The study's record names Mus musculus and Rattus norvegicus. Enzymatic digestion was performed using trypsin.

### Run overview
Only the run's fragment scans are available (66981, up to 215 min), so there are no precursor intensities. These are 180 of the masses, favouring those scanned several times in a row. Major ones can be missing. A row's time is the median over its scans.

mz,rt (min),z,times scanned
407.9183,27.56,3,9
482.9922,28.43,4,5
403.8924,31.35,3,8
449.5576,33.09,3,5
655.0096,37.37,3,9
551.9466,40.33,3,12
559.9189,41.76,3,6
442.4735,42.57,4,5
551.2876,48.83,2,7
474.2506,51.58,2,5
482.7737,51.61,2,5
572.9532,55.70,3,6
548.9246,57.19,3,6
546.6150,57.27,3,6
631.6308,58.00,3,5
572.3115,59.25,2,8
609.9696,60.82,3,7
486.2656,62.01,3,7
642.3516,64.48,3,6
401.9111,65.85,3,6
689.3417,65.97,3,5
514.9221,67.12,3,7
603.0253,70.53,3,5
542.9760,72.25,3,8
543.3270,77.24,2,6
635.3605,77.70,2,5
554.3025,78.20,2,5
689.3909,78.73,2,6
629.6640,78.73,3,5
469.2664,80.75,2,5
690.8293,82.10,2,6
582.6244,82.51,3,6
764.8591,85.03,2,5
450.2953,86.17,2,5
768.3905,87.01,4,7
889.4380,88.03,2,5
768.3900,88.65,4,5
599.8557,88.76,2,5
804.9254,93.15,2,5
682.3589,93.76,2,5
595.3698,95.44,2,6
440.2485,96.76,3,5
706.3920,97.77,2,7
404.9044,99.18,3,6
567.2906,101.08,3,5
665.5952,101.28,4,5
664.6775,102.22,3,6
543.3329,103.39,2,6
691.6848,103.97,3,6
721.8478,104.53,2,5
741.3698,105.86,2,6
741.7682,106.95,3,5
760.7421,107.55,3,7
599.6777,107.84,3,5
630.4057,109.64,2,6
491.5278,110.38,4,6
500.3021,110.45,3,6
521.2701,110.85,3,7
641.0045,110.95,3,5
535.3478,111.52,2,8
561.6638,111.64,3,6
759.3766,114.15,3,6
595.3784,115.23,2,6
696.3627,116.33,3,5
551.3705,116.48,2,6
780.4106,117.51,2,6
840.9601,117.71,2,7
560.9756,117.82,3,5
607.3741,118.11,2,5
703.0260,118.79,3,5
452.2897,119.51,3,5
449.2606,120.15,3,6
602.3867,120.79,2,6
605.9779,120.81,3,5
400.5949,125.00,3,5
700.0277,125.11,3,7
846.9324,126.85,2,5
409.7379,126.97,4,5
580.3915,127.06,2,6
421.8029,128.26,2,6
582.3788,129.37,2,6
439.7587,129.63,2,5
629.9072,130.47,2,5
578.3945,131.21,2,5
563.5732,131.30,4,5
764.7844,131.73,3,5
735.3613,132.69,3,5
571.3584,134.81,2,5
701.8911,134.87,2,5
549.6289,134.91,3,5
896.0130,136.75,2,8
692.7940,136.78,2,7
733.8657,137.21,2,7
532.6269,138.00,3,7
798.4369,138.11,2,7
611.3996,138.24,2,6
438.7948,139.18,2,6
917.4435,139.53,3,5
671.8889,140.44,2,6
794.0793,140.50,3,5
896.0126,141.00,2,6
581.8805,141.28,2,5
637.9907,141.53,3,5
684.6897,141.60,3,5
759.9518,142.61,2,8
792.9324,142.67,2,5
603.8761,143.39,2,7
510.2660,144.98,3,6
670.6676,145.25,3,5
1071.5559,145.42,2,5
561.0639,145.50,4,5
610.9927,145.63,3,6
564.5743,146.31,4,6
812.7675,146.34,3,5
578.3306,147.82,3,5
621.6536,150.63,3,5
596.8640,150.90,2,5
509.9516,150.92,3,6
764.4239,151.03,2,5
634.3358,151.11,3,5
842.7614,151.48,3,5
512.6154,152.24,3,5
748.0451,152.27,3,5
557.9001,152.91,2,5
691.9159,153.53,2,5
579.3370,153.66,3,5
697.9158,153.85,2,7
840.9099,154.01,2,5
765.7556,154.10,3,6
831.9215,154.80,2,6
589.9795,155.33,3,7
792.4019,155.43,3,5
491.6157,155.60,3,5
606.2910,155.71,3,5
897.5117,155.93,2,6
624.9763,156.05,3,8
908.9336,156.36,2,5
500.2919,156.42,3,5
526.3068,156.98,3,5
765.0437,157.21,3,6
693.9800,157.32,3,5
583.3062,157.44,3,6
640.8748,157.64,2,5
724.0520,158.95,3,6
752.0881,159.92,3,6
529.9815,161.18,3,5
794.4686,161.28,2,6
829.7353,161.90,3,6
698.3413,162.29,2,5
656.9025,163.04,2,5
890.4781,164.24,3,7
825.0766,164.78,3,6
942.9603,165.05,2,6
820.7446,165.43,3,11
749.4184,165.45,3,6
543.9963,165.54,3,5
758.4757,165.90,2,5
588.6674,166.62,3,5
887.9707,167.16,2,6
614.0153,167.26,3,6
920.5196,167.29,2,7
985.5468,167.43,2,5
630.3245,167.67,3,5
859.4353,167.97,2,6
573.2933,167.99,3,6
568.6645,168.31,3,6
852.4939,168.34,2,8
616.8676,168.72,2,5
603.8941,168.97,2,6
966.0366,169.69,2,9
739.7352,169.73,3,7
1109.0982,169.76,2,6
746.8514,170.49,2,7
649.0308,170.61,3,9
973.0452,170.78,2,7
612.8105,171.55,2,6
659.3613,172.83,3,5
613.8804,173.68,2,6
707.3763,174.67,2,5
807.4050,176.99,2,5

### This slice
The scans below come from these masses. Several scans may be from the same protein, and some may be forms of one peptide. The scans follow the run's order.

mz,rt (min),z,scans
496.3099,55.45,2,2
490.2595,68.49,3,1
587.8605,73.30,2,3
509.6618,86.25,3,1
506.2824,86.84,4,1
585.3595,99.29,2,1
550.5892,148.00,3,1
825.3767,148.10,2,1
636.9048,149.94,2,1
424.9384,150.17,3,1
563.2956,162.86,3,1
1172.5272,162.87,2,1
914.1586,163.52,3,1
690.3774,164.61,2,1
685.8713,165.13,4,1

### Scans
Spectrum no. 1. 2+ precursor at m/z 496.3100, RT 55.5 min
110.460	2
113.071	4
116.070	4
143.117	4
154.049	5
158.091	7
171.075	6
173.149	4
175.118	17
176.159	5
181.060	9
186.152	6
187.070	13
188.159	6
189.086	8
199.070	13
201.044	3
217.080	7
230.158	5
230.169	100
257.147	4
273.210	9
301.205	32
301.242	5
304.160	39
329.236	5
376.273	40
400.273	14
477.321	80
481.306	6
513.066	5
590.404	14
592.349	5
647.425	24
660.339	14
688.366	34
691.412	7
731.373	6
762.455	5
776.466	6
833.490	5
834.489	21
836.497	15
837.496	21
Explained peaks: no ion series assigned
Top hit: not identified

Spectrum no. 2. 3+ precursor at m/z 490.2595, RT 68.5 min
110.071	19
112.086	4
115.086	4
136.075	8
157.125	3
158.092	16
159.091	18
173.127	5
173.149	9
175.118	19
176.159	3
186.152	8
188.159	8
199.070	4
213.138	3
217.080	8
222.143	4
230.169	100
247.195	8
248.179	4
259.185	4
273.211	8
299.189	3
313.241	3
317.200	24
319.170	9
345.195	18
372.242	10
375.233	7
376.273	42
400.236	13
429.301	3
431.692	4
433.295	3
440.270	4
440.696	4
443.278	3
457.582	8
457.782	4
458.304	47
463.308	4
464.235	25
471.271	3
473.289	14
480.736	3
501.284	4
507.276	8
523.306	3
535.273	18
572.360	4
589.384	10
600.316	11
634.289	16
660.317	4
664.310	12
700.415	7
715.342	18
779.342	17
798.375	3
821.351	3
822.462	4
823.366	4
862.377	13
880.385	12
Explained peaks: {"230.17": "whole tag", "317.20": "b_1+", "376.27": "y_1+", "400.24": "b_2-CH4SO+", "464.24": "b_2+", "471.27": "b_3-CH4SO+", "473.29": "y_2-NH3+", "507.28": "a_3+", "535.27": "b_3+", "572.36": "y_3-NH3+", "589.38": "y_3+", "600.32": "b_4-CH4SO+", "664.31": "b_4+", "715.34": "b_5-CH4SO+", "779.34": "b_5+", "862.38": "b_6-H2O+", "880.39": "b_6+"}
Top hit: (+229.16)-SM(+15.99)AEDTVNK(+229.16)
Confidence: high
Source protein: Glycerol-3-phosphate dehydrogenase, mitochondrial (Gpd2, P35571, Rattus norvegicus)

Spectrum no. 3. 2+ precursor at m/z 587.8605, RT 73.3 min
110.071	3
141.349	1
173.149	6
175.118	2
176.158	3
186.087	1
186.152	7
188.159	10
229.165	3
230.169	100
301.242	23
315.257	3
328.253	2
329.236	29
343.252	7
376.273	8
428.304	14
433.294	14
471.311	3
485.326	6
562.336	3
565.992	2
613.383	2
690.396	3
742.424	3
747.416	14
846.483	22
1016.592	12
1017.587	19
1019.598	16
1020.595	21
Explained peaks: {"230.17": "whole tag", "301.24": "a_1+", "329.24": "b_1+", "376.27": "y_1+", "428.30": "b_2+", "433.29": "y_2+", "485.33": "b_3+", "562.34": "y_3+", "613.38": "b_4+", "690.40": "y_4+", "742.42": "b_5+", "747.42": "y_5+", "846.48": "y_6+"}
Top hit: (+229.16)-VVGQEGK(+229.16)
Confidence: high
Source protein: Dipeptidyl peptidase 3 (Dpp3, O55096, Rattus norvegicus)

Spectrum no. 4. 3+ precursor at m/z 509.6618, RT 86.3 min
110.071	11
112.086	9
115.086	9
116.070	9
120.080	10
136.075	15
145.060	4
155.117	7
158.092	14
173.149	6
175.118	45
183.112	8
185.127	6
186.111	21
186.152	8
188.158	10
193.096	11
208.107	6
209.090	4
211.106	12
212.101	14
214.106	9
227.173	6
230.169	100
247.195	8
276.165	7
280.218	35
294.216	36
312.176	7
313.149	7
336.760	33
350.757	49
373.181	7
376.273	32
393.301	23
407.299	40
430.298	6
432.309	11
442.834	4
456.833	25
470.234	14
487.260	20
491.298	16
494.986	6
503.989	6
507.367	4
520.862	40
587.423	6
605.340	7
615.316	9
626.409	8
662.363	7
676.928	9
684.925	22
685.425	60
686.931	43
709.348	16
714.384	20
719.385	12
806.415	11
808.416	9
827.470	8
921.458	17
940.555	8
Explained peaks: {"112.09": "imm(R-NH3)", "158.09": "y_1-NH3+", "175.12": "y_1+", "230.17": "whole tag", "276.17": "y_2+", "294.22": "b_1++", "313.15": "internal PNT", "350.76": "b_2++", "373.18": "y_3-NH3+", "407.30": "b_3++", "456.83": "b_4++", "470.23": "y_4-NH3+", "487.26": "y_4+", "503.99": "prec-NH3+++", "520.86": "b_5++", "587.42": "b_1+", "615.32": "y_5+", "626.41": "b_7++", "676.93": "b_8++", "714.38": "y_6+", "827.47": "y_7+", "940.56": "y_8+"}
Top hit: (+229.16)-K(+229.16)LIVQPNTR
Confidence: high
Source protein: Dipeptidyl peptidase 3 (Dpp3, O55096, Rattus norvegicus)

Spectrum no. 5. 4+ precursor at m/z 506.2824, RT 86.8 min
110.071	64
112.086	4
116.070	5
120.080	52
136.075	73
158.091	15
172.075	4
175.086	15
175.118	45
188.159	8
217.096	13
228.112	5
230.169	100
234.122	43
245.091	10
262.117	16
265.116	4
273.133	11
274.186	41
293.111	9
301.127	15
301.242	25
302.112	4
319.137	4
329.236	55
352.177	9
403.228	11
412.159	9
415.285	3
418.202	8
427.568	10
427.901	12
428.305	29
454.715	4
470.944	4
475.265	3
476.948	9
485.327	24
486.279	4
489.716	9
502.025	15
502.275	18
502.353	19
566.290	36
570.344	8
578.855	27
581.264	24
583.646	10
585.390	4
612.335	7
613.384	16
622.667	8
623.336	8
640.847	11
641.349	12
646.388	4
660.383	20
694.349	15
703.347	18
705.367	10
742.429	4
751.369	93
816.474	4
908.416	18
Relative to scan 3, the neutral mass is about 847.39 Da heavier. The peaks in common include that scan's b_1+, b_2+, b_3+, b_4+ and b_5+.
Explained peaks: {"110.07": "imm(H)", "112.09": "imm(R-NH3)", "136.08": "imm(Y)", "158.09": "y_1-NH3+", "175.12": "y_1+", "230.17": "whole tag", "265.12": "internal YE-CO", "273.13": "internal YH-CO", "274.19": "y_2+", "293.11": "internal YE", "301.13": "internal YH", "301.24": "a_1+", "329.24": "b_1+", "352.18": "y_5++", "403.23": "y_3+", "415.29": "internal GK(+229.16)", "427.57": "y_8+++", "427.90": "y_8+++ isotope", "428.31": "b_2+", "485.33": "b_3+", "486.28": "b_9+++", "502.03": "prec-NH3++++", "502.28": "prec-NH3++++ isotope", "566.29": "y_4+", "570.34": "b_7-NH3++", "578.86": "b_7++", "583.65": "b_11+++", "585.39": "a_4+", "612.34": "y_7++", "613.38": "b_4+", "640.85": "y_8++", "641.35": "y_8++ isotope", "660.38": "b_8++", "703.35": "y_5+", "705.37": "y_9++", "742.43": "b_5+"}
Top hit: (+229.16)-VVGQEGK(+229.16)YHYEVR
Confidence: high
Source protein: Dipeptidyl peptidase 3 (Dpp3, O55096, Rattus norvegicus)

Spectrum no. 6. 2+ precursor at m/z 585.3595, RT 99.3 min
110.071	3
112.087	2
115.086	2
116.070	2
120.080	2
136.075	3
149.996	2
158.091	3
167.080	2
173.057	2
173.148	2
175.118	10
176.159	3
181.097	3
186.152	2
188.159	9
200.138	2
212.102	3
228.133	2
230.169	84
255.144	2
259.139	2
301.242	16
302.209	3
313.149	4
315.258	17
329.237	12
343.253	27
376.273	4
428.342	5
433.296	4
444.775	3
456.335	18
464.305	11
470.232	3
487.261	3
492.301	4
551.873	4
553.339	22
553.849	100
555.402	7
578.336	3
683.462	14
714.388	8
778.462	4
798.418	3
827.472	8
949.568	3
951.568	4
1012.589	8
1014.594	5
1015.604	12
Compared with scan 4, this peptide measures about 357.26 Da lighter. Shared peaks include that scan's y_1+, y_4+, y_6+ and y_7+.
Explained peaks: {"112.09": "imm(R-NH3)", "158.09": "y_1-NH3+", "175.12": "y_1+", "230.17": "whole tag", "259.14": "y_2-NH3+", "313.15": "internal PNT", "315.26": "a_1+", "343.25": "b_1+", "428.34": "a_2+", "456.34": "b_2+", "470.23": "y_4-NH3+", "487.26": "y_4+", "555.40": "b_3+", "683.46": "b_4+", "714.39": "y_6+", "827.47": "y_7+"}
Top hit: (+229.16)-LIVQPNTR
Confidence: high
Source protein: Dipeptidyl peptidase 3 (Dpp3, O55096, Rattus norvegicus)

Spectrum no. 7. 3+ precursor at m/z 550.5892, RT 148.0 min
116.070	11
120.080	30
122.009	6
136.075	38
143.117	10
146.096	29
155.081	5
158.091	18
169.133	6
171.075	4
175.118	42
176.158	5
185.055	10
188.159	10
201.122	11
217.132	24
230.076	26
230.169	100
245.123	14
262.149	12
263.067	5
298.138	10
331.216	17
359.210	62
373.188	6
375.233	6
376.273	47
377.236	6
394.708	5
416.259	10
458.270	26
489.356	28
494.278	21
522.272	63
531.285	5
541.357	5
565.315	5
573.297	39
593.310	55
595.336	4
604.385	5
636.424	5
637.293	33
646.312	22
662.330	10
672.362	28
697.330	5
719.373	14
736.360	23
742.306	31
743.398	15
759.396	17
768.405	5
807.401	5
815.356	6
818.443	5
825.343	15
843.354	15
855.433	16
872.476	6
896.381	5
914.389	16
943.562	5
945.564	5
Explained peaks: {"136.08": "imm(Y)", "158.09": "y_1-NH3+", "175.12": "y_1+", "201.12": "internal IS", "230.17": "whole tag", "245.12": "y_2-NH3+", "262.15": "y_2+", "263.07": "internal DM(+15.99)", "331.22": "a_1+", "359.21": "b_1+", "375.23": "y_3+", "458.27": "y_4-CH4SO+", "494.28": "a_2+", "522.27": "b_2+", "565.32": "a_3+", "573.30": "y_5-CH4SO+", "593.31": "b_3+", "637.29": "y_5+", "672.36": "y_6-CH4SO+", "736.36": "y_6+", "742.31": "b_4+", "743.40": "y_7-CH4SO+", "807.40": "y_7+", "815.36": "a_5+", "825.34": "b_5-H2O+", "843.35": "b_5+", "896.38": "b_6-H2O+", "914.39": "b_6+"}
Top hit: (+229.16)-EYAC(+45.99)TAVDM(+15.99)ISR
Confidence: high
Source protein: Glycerol-3-phosphate dehydrogenase, mitochondrial (Gpd2, P35571, Rattus norvegicus)

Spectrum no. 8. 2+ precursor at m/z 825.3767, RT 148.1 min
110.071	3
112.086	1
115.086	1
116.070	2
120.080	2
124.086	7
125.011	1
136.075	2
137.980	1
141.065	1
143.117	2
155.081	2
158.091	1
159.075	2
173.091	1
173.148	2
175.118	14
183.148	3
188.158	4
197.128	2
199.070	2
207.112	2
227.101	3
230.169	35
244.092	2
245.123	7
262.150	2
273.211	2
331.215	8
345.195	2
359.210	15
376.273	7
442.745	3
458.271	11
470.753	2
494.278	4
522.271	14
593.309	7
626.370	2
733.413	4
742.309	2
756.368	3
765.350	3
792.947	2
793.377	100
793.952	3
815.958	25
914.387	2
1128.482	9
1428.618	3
Same neutral mass as scan 7, in a different charge state and at about the same time. Shared peaks include that scan's b_1+, b_2+, b_3+, b_4+, b_6+, y_1+ and y_2+.
Explained peaks: {"112.09": "imm(R-NH3)", "136.08": "imm(Y)", "158.09": "y_1-NH3+", "175.12": "y_1+", "230.17": "whole tag", "245.12": "y_2-NH3+", "262.15": "y_2+", "331.22": "a_1+", "359.21": "b_1+", "458.27": "y_4-CH4SO+", "494.28": "a_2+", "522.27": "b_2+", "593.31": "b_3+", "742.31": "b_4+", "793.38": "prec-CH4SO++", "914.39": "b_6+", "1128.48": "b_8+"}
Top hit: (+229.16)-EYAC(+45.99)TAVDM(+15.99)ISR
Confidence: high
Source protein: Glycerol-3-phosphate dehydrogenase, mitochondrial (Gpd2, P35571, Rattus norvegicus)

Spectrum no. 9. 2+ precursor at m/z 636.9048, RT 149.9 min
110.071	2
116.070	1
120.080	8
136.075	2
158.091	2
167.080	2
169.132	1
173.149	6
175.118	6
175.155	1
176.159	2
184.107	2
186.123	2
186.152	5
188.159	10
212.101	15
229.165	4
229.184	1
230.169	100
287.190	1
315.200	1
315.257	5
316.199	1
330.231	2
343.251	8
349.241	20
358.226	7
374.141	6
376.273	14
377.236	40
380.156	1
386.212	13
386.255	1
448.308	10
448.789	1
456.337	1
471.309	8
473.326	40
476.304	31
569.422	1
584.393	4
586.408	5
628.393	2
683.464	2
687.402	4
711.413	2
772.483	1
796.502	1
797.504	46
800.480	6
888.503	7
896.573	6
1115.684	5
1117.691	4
Explained peaks: {"120.08": "imm(F)", "184.11": "internal PN-CO", "212.10": "internal PN", "230.17": "whole tag", "349.24": "a_1+", "376.27": "y_1+", "377.24": "b_1+", "448.31": "a_2+", "448.79": "y_6++", "473.33": "y_2+", "476.30": "b_2+", "586.41": "y_3+", "628.39": "prec-NH3++", "687.40": "b_4+", "772.48": "a_5+", "797.50": "y_5+", "800.48": "b_5+", "896.57": "y_6+"}
Top hit: (+229.16)-FVPNLPK(+229.16)
Confidence: high
Source protein: Dipeptidyl peptidase 3 (Dpp3, O55096, Rattus norvegicus)

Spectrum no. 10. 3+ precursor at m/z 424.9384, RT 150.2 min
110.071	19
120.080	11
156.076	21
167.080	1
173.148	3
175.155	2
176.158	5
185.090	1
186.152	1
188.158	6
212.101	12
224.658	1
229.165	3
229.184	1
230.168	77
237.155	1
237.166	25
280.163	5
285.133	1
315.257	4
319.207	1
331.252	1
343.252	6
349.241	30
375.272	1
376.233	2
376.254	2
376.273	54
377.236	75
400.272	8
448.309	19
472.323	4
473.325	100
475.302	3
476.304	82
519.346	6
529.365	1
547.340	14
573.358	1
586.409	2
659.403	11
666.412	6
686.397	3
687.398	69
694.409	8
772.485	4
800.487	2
The same neutral mass as scan 9, in a different charge state and at about the same time. Shared peaks include that scan's b_1+, b_2+, b_4+, b_5+, y_1+, y_2+ and y_3+.
Explained peaks: {"120.08": "imm(F)", "212.10": "internal PN", "230.17": "whole tag", "237.17": "y_2++", "349.24": "a_1+", "376.27": "y_1+", "377.24": "b_1+", "448.31": "a_2+", "473.33": "y_2+", "476.30": "b_2+", "573.36": "b_3+", "586.41": "y_3+", "659.40": "a_4+", "687.40": "b_4+", "772.49": "a_5+", "800.49": "b_5+"}
Top hit: (+229.16)-FVPNLPK(+229.16)
Confidence: high
Source protein: Dipeptidyl peptidase 3 (Dpp3, O55096, Rattus norvegicus)

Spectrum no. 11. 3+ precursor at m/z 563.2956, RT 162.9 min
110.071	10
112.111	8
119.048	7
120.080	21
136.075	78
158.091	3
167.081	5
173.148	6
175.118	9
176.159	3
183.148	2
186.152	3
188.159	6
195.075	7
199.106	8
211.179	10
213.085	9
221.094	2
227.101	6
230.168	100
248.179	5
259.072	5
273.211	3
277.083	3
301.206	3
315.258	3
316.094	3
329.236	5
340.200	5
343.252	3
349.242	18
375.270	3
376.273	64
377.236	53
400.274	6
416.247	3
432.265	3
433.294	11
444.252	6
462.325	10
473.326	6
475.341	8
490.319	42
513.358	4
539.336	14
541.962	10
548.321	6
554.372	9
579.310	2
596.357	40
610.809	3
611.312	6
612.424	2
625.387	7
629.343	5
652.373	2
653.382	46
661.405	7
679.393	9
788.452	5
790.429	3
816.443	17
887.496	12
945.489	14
Explained peaks: {"120.08": "imm(F)", "136.08": "imm(Y)", "230.17": "whole tag", "259.07": "internal EM(+15.99)-H2O", "277.08": "internal EM(+15.99)", "349.24": "a_1+", "376.27": "y_1+", "377.24": "b_1+", "462.33": "a_2+", "490.32": "b_2+", "539.34": "y_2+", "541.96": "prec-CH4SO+++", "596.36": "y_3+", "625.39": "a_3+", "653.38": "b_3+", "679.39": "y_4-CH4SO+", "788.45": "a_4+", "816.44": "b_4+", "945.49": "b_5+"}
Top hit: (+229.16)-FLYYEM(+15.99)GYK(+229.16)
Confidence: high
Source protein: Glycerol-3-phosphate dehydrogenase, mitochondrial (Gpd2, P35571, Rattus norvegicus)

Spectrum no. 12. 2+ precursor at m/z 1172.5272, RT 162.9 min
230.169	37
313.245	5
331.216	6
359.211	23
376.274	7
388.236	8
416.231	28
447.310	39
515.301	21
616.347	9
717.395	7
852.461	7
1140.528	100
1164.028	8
Explained peaks: {"230.17": "whole tag", "331.22": "a_1+", "359.21": "b_1+", "376.27": "y_1+", "388.24": "a_2+", "416.23": "b_2+", "447.31": "y_2+", "515.30": "b_3+", "616.35": "b_4+", "717.40": "b_5+", "1140.53": "prec-CH4SO++"}
Top hit: (+229.16)-EGVTTYFSGDC(+45.99)AM(+15.99)EDAK(+229.16)
Confidence: fairly high
Source protein: Dipeptidyl peptidase 3 (Dpp3, O55096, Rattus norvegicus)

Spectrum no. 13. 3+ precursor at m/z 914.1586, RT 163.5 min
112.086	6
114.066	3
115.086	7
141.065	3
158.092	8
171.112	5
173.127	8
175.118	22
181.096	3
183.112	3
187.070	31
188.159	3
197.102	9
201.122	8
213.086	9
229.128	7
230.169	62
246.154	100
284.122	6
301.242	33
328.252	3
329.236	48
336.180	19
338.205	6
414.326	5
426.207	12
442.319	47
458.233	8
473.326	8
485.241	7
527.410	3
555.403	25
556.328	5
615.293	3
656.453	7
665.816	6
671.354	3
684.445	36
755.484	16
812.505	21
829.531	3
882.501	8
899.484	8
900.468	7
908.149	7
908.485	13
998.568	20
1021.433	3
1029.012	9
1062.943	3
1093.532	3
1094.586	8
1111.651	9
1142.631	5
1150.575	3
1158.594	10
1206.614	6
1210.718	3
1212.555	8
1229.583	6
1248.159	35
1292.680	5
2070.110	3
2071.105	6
Explained peaks: {"112.09": "imm(R-NH3)", "158.09": "y_1-NH3+", "171.11": "internal GL", "173.13": "internal VT-CO", "175.12": "y_1+", "181.10": "y_3++", "183.11": "internal VT-H2O", "187.07": "internal GE", "201.12": "internal VT", "213.09": "internal PD", "229.13": "y_2-NH3+", "230.17": "whole tag", "246.15": "y_2+", "284.12": "internal PDA", "301.24": "a_1+", "329.24": "b_1+", "336.18": "y_6++", "414.33": "a_2+", "426.21": "internal DGRP", "442.32": "b_2+", "458.23": "y_4+", "527.41": "a_3+", "555.40": "b_3+", "615.29": "y_12++", "656.45": "a_4+", "665.82": "y_13++", "671.35": "y_6+", "684.45": "b_4+", "755.48": "b_5+", "812.51": "b_6+", "900.47": "y_18++", "908.15": "prec-H2O+++", "908.49": "prec-NH3+++", "998.57": "b_8+", "1029.01": "y_21++", "1093.53": "y_22++", "1111.65": "b_9+", "1206.61": "y_24++", "1210.72": "b_10+", "1212.56": "y_12-NH3+", "1229.58": "y_12+", "1248.16": "b_23++", "2070.11": "b_19+", "2071.11": "b_19+ isotope"}
Top hit: (+229.16)-VLLEAGEGLVTVTPTTGSDGRPDAR
Confidence: high
Source protein: Dipeptidyl peptidase 3 (Dpp3, O55096, Rattus norvegicus)

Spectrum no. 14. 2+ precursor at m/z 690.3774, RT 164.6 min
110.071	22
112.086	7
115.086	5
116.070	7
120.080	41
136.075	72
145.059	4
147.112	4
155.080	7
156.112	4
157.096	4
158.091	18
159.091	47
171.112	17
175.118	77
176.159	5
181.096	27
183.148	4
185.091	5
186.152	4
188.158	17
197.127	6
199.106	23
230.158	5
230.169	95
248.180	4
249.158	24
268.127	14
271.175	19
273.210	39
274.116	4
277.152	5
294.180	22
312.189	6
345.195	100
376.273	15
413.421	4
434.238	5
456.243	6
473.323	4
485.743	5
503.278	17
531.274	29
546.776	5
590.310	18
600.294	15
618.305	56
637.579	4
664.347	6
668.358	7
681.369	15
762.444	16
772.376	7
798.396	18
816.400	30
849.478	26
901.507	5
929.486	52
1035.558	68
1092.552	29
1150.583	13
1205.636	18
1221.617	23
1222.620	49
Explained peaks: {"112.09": "imm(R-NH3)", "136.08": "imm(Y)", "157.10": "internal SP-CO", "158.09": "y_1-NH3+", "159.09": "imm(W)", "171.11": "internal PT-CO", "175.12": "y_1+", "181.10": "internal PT-H2O", "185.09": "internal SP", "199.11": "internal PT", "230.17": "whole tag", "249.16": "internal LY-CO", "271.18": "y_2-NH3+", "274.12": "internal WS", "277.15": "internal LY", "294.18": "internal PTL-H2O", "312.19": "internal PTL", "345.20": "b_1+", "434.24": "y_3-NH3+", "503.28": "a_2+", "531.27": "b_2+", "590.31": "a_3+", "600.29": "b_3-H2O+", "618.31": "b_3+", "681.37": "prec-H2O++", "762.44": "y_6+", "798.40": "b_5-H2O+", "816.40": "b_5+", "849.48": "y_7+", "929.49": "b_6+", "1035.56": "y_8+", "1092.55": "b_7+", "1205.64": "b_8+"}
Top hit: (+229.16)-DWSPTLYIR
Confidence: high
Source protein: Glycerol-3-phosphate dehydrogenase, mitochondrial (Gpd2, P35571, Rattus norvegicus)

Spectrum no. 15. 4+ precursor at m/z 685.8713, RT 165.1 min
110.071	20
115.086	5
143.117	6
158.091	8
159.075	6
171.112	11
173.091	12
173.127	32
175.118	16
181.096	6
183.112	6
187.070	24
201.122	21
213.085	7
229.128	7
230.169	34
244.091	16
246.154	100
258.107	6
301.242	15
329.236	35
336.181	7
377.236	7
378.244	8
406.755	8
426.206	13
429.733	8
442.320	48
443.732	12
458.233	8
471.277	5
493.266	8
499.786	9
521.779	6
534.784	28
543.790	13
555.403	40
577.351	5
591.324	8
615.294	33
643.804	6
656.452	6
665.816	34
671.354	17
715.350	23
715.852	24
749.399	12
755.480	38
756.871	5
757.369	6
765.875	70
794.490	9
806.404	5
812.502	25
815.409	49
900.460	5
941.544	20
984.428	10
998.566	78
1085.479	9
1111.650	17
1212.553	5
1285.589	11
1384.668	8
Same neutral mass as scan 13, at another charge, but 2 min later. The peaks in common include scan 13's y_2+, y_3++, y_4+, y_6+, y_6++, y_12++, y_13++ and y_18++.
Explained peaks: {"143.12": "internal GL-CO", "158.09": "y_1-NH3+", "159.08": "internal TG", "171.11": "internal GL", "173.13": "internal VT-CO", "175.12": "y_1+", "181.10": "y_3++", "183.11": "internal VT-H2O", "187.07": "internal GE", "201.12": "internal VT", "213.09": "internal PD", "229.13": "y_2-NH3+", "230.17": "whole tag", "244.09": "internal GEG", "246.15": "y_2+", "258.11": "internal EAG", "301.24": "a_1+", "329.24": "b_1+", "336.18": "y_6++", "426.21": "internal DGRP", "442.32": "b_2+", "458.23": "y_4+", "555.40": "b_3+", "615.29": "y_12++", "665.82": "y_13++", "671.35": "y_6+", "715.35": "y_14++", "715.85": "y_14++ isotope", "755.48": "b_5+", "756.87": "y_15-H2O++", "757.37": "y_15-H2O++ isotope", "765.88": "y_15++", "794.49": "b_6-H2O+", "806.40": "y_16-H2O++", "812.50": "b_6+", "815.41": "y_16++", "900.46": "y_18++", "941.54": "b_7+", "998.57": "b_8+", "1111.65": "b_9+", "1212.55": "y_12-NH3+"}
Top hit: (+229.16)-VLLEAGEGLVTVTPTTGSDGRPDAR
Confidence: high
Source protein: Dipeptidyl peptidase 3 (Dpp3, O55096, Rattus norvegicus)

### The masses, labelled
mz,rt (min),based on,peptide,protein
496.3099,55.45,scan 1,unassigned,-
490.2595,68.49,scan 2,(+229.16)-SM(+15.99)AEDTVNK(+229.16),Gpd2
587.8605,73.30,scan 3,(+229.16)-VVGQEGK(+229.16),Dpp3
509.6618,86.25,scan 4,(+229.16)-K(+229.16)LIVQPNTR,Dpp3
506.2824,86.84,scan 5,(+229.16)-VVGQEGK(+229.16)YHYEVR,Dpp3
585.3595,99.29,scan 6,(+229.16)-LIVQPNTR,Dpp3
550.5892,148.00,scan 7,(+229.16)-EYAC(+45.99)TAVDM(+15.99)ISR,Gpd2
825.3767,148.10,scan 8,(+229.16)-EYAC(+45.99)TAVDM(+15.99)ISR,Gpd2
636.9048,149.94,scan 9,(+229.16)-FVPNLPK(+229.16),Dpp3
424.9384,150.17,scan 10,(+229.16)-FVPNLPK(+229.16),Dpp3
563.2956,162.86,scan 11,(+229.16)-FLYYEM(+15.99)GYK(+229.16),Gpd2
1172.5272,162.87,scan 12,(+229.16)-EGVTTYFSGDC(+45.99)AM(+15.99)EDAK(+229.16),Dpp3
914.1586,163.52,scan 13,(+229.16)-VLLEAGEGLVTVTPTTGSDGRPDAR,Dpp3
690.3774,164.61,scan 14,(+229.16)-DWSPTLYIR,Gpd2
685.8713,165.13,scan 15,(+229.16)-VLLEAGEGLVTVTPTTGSDGRPDAR,Dpp3

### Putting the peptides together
- Scans 2, 7, 8, 11 and 14: 4 peptides of Glycerol-3-phosphate dehydrogenase, mitochondrial (Gpd2, P35571, Rattus norvegicus). These scans cover residues 442-450, 474-482, 543-554 and 598-606 of its 727 residues.
- Scans 3, 4, 5, 6, 9, 10, 12, 13 and 15: 7 peptides of Dipeptidyl peptidase 3 (Dpp3, O55096, Rattus norvegicus). These scans cover residues 114-120, 166-182, 203-215, 578-602 and 670-678 of its 738 residues.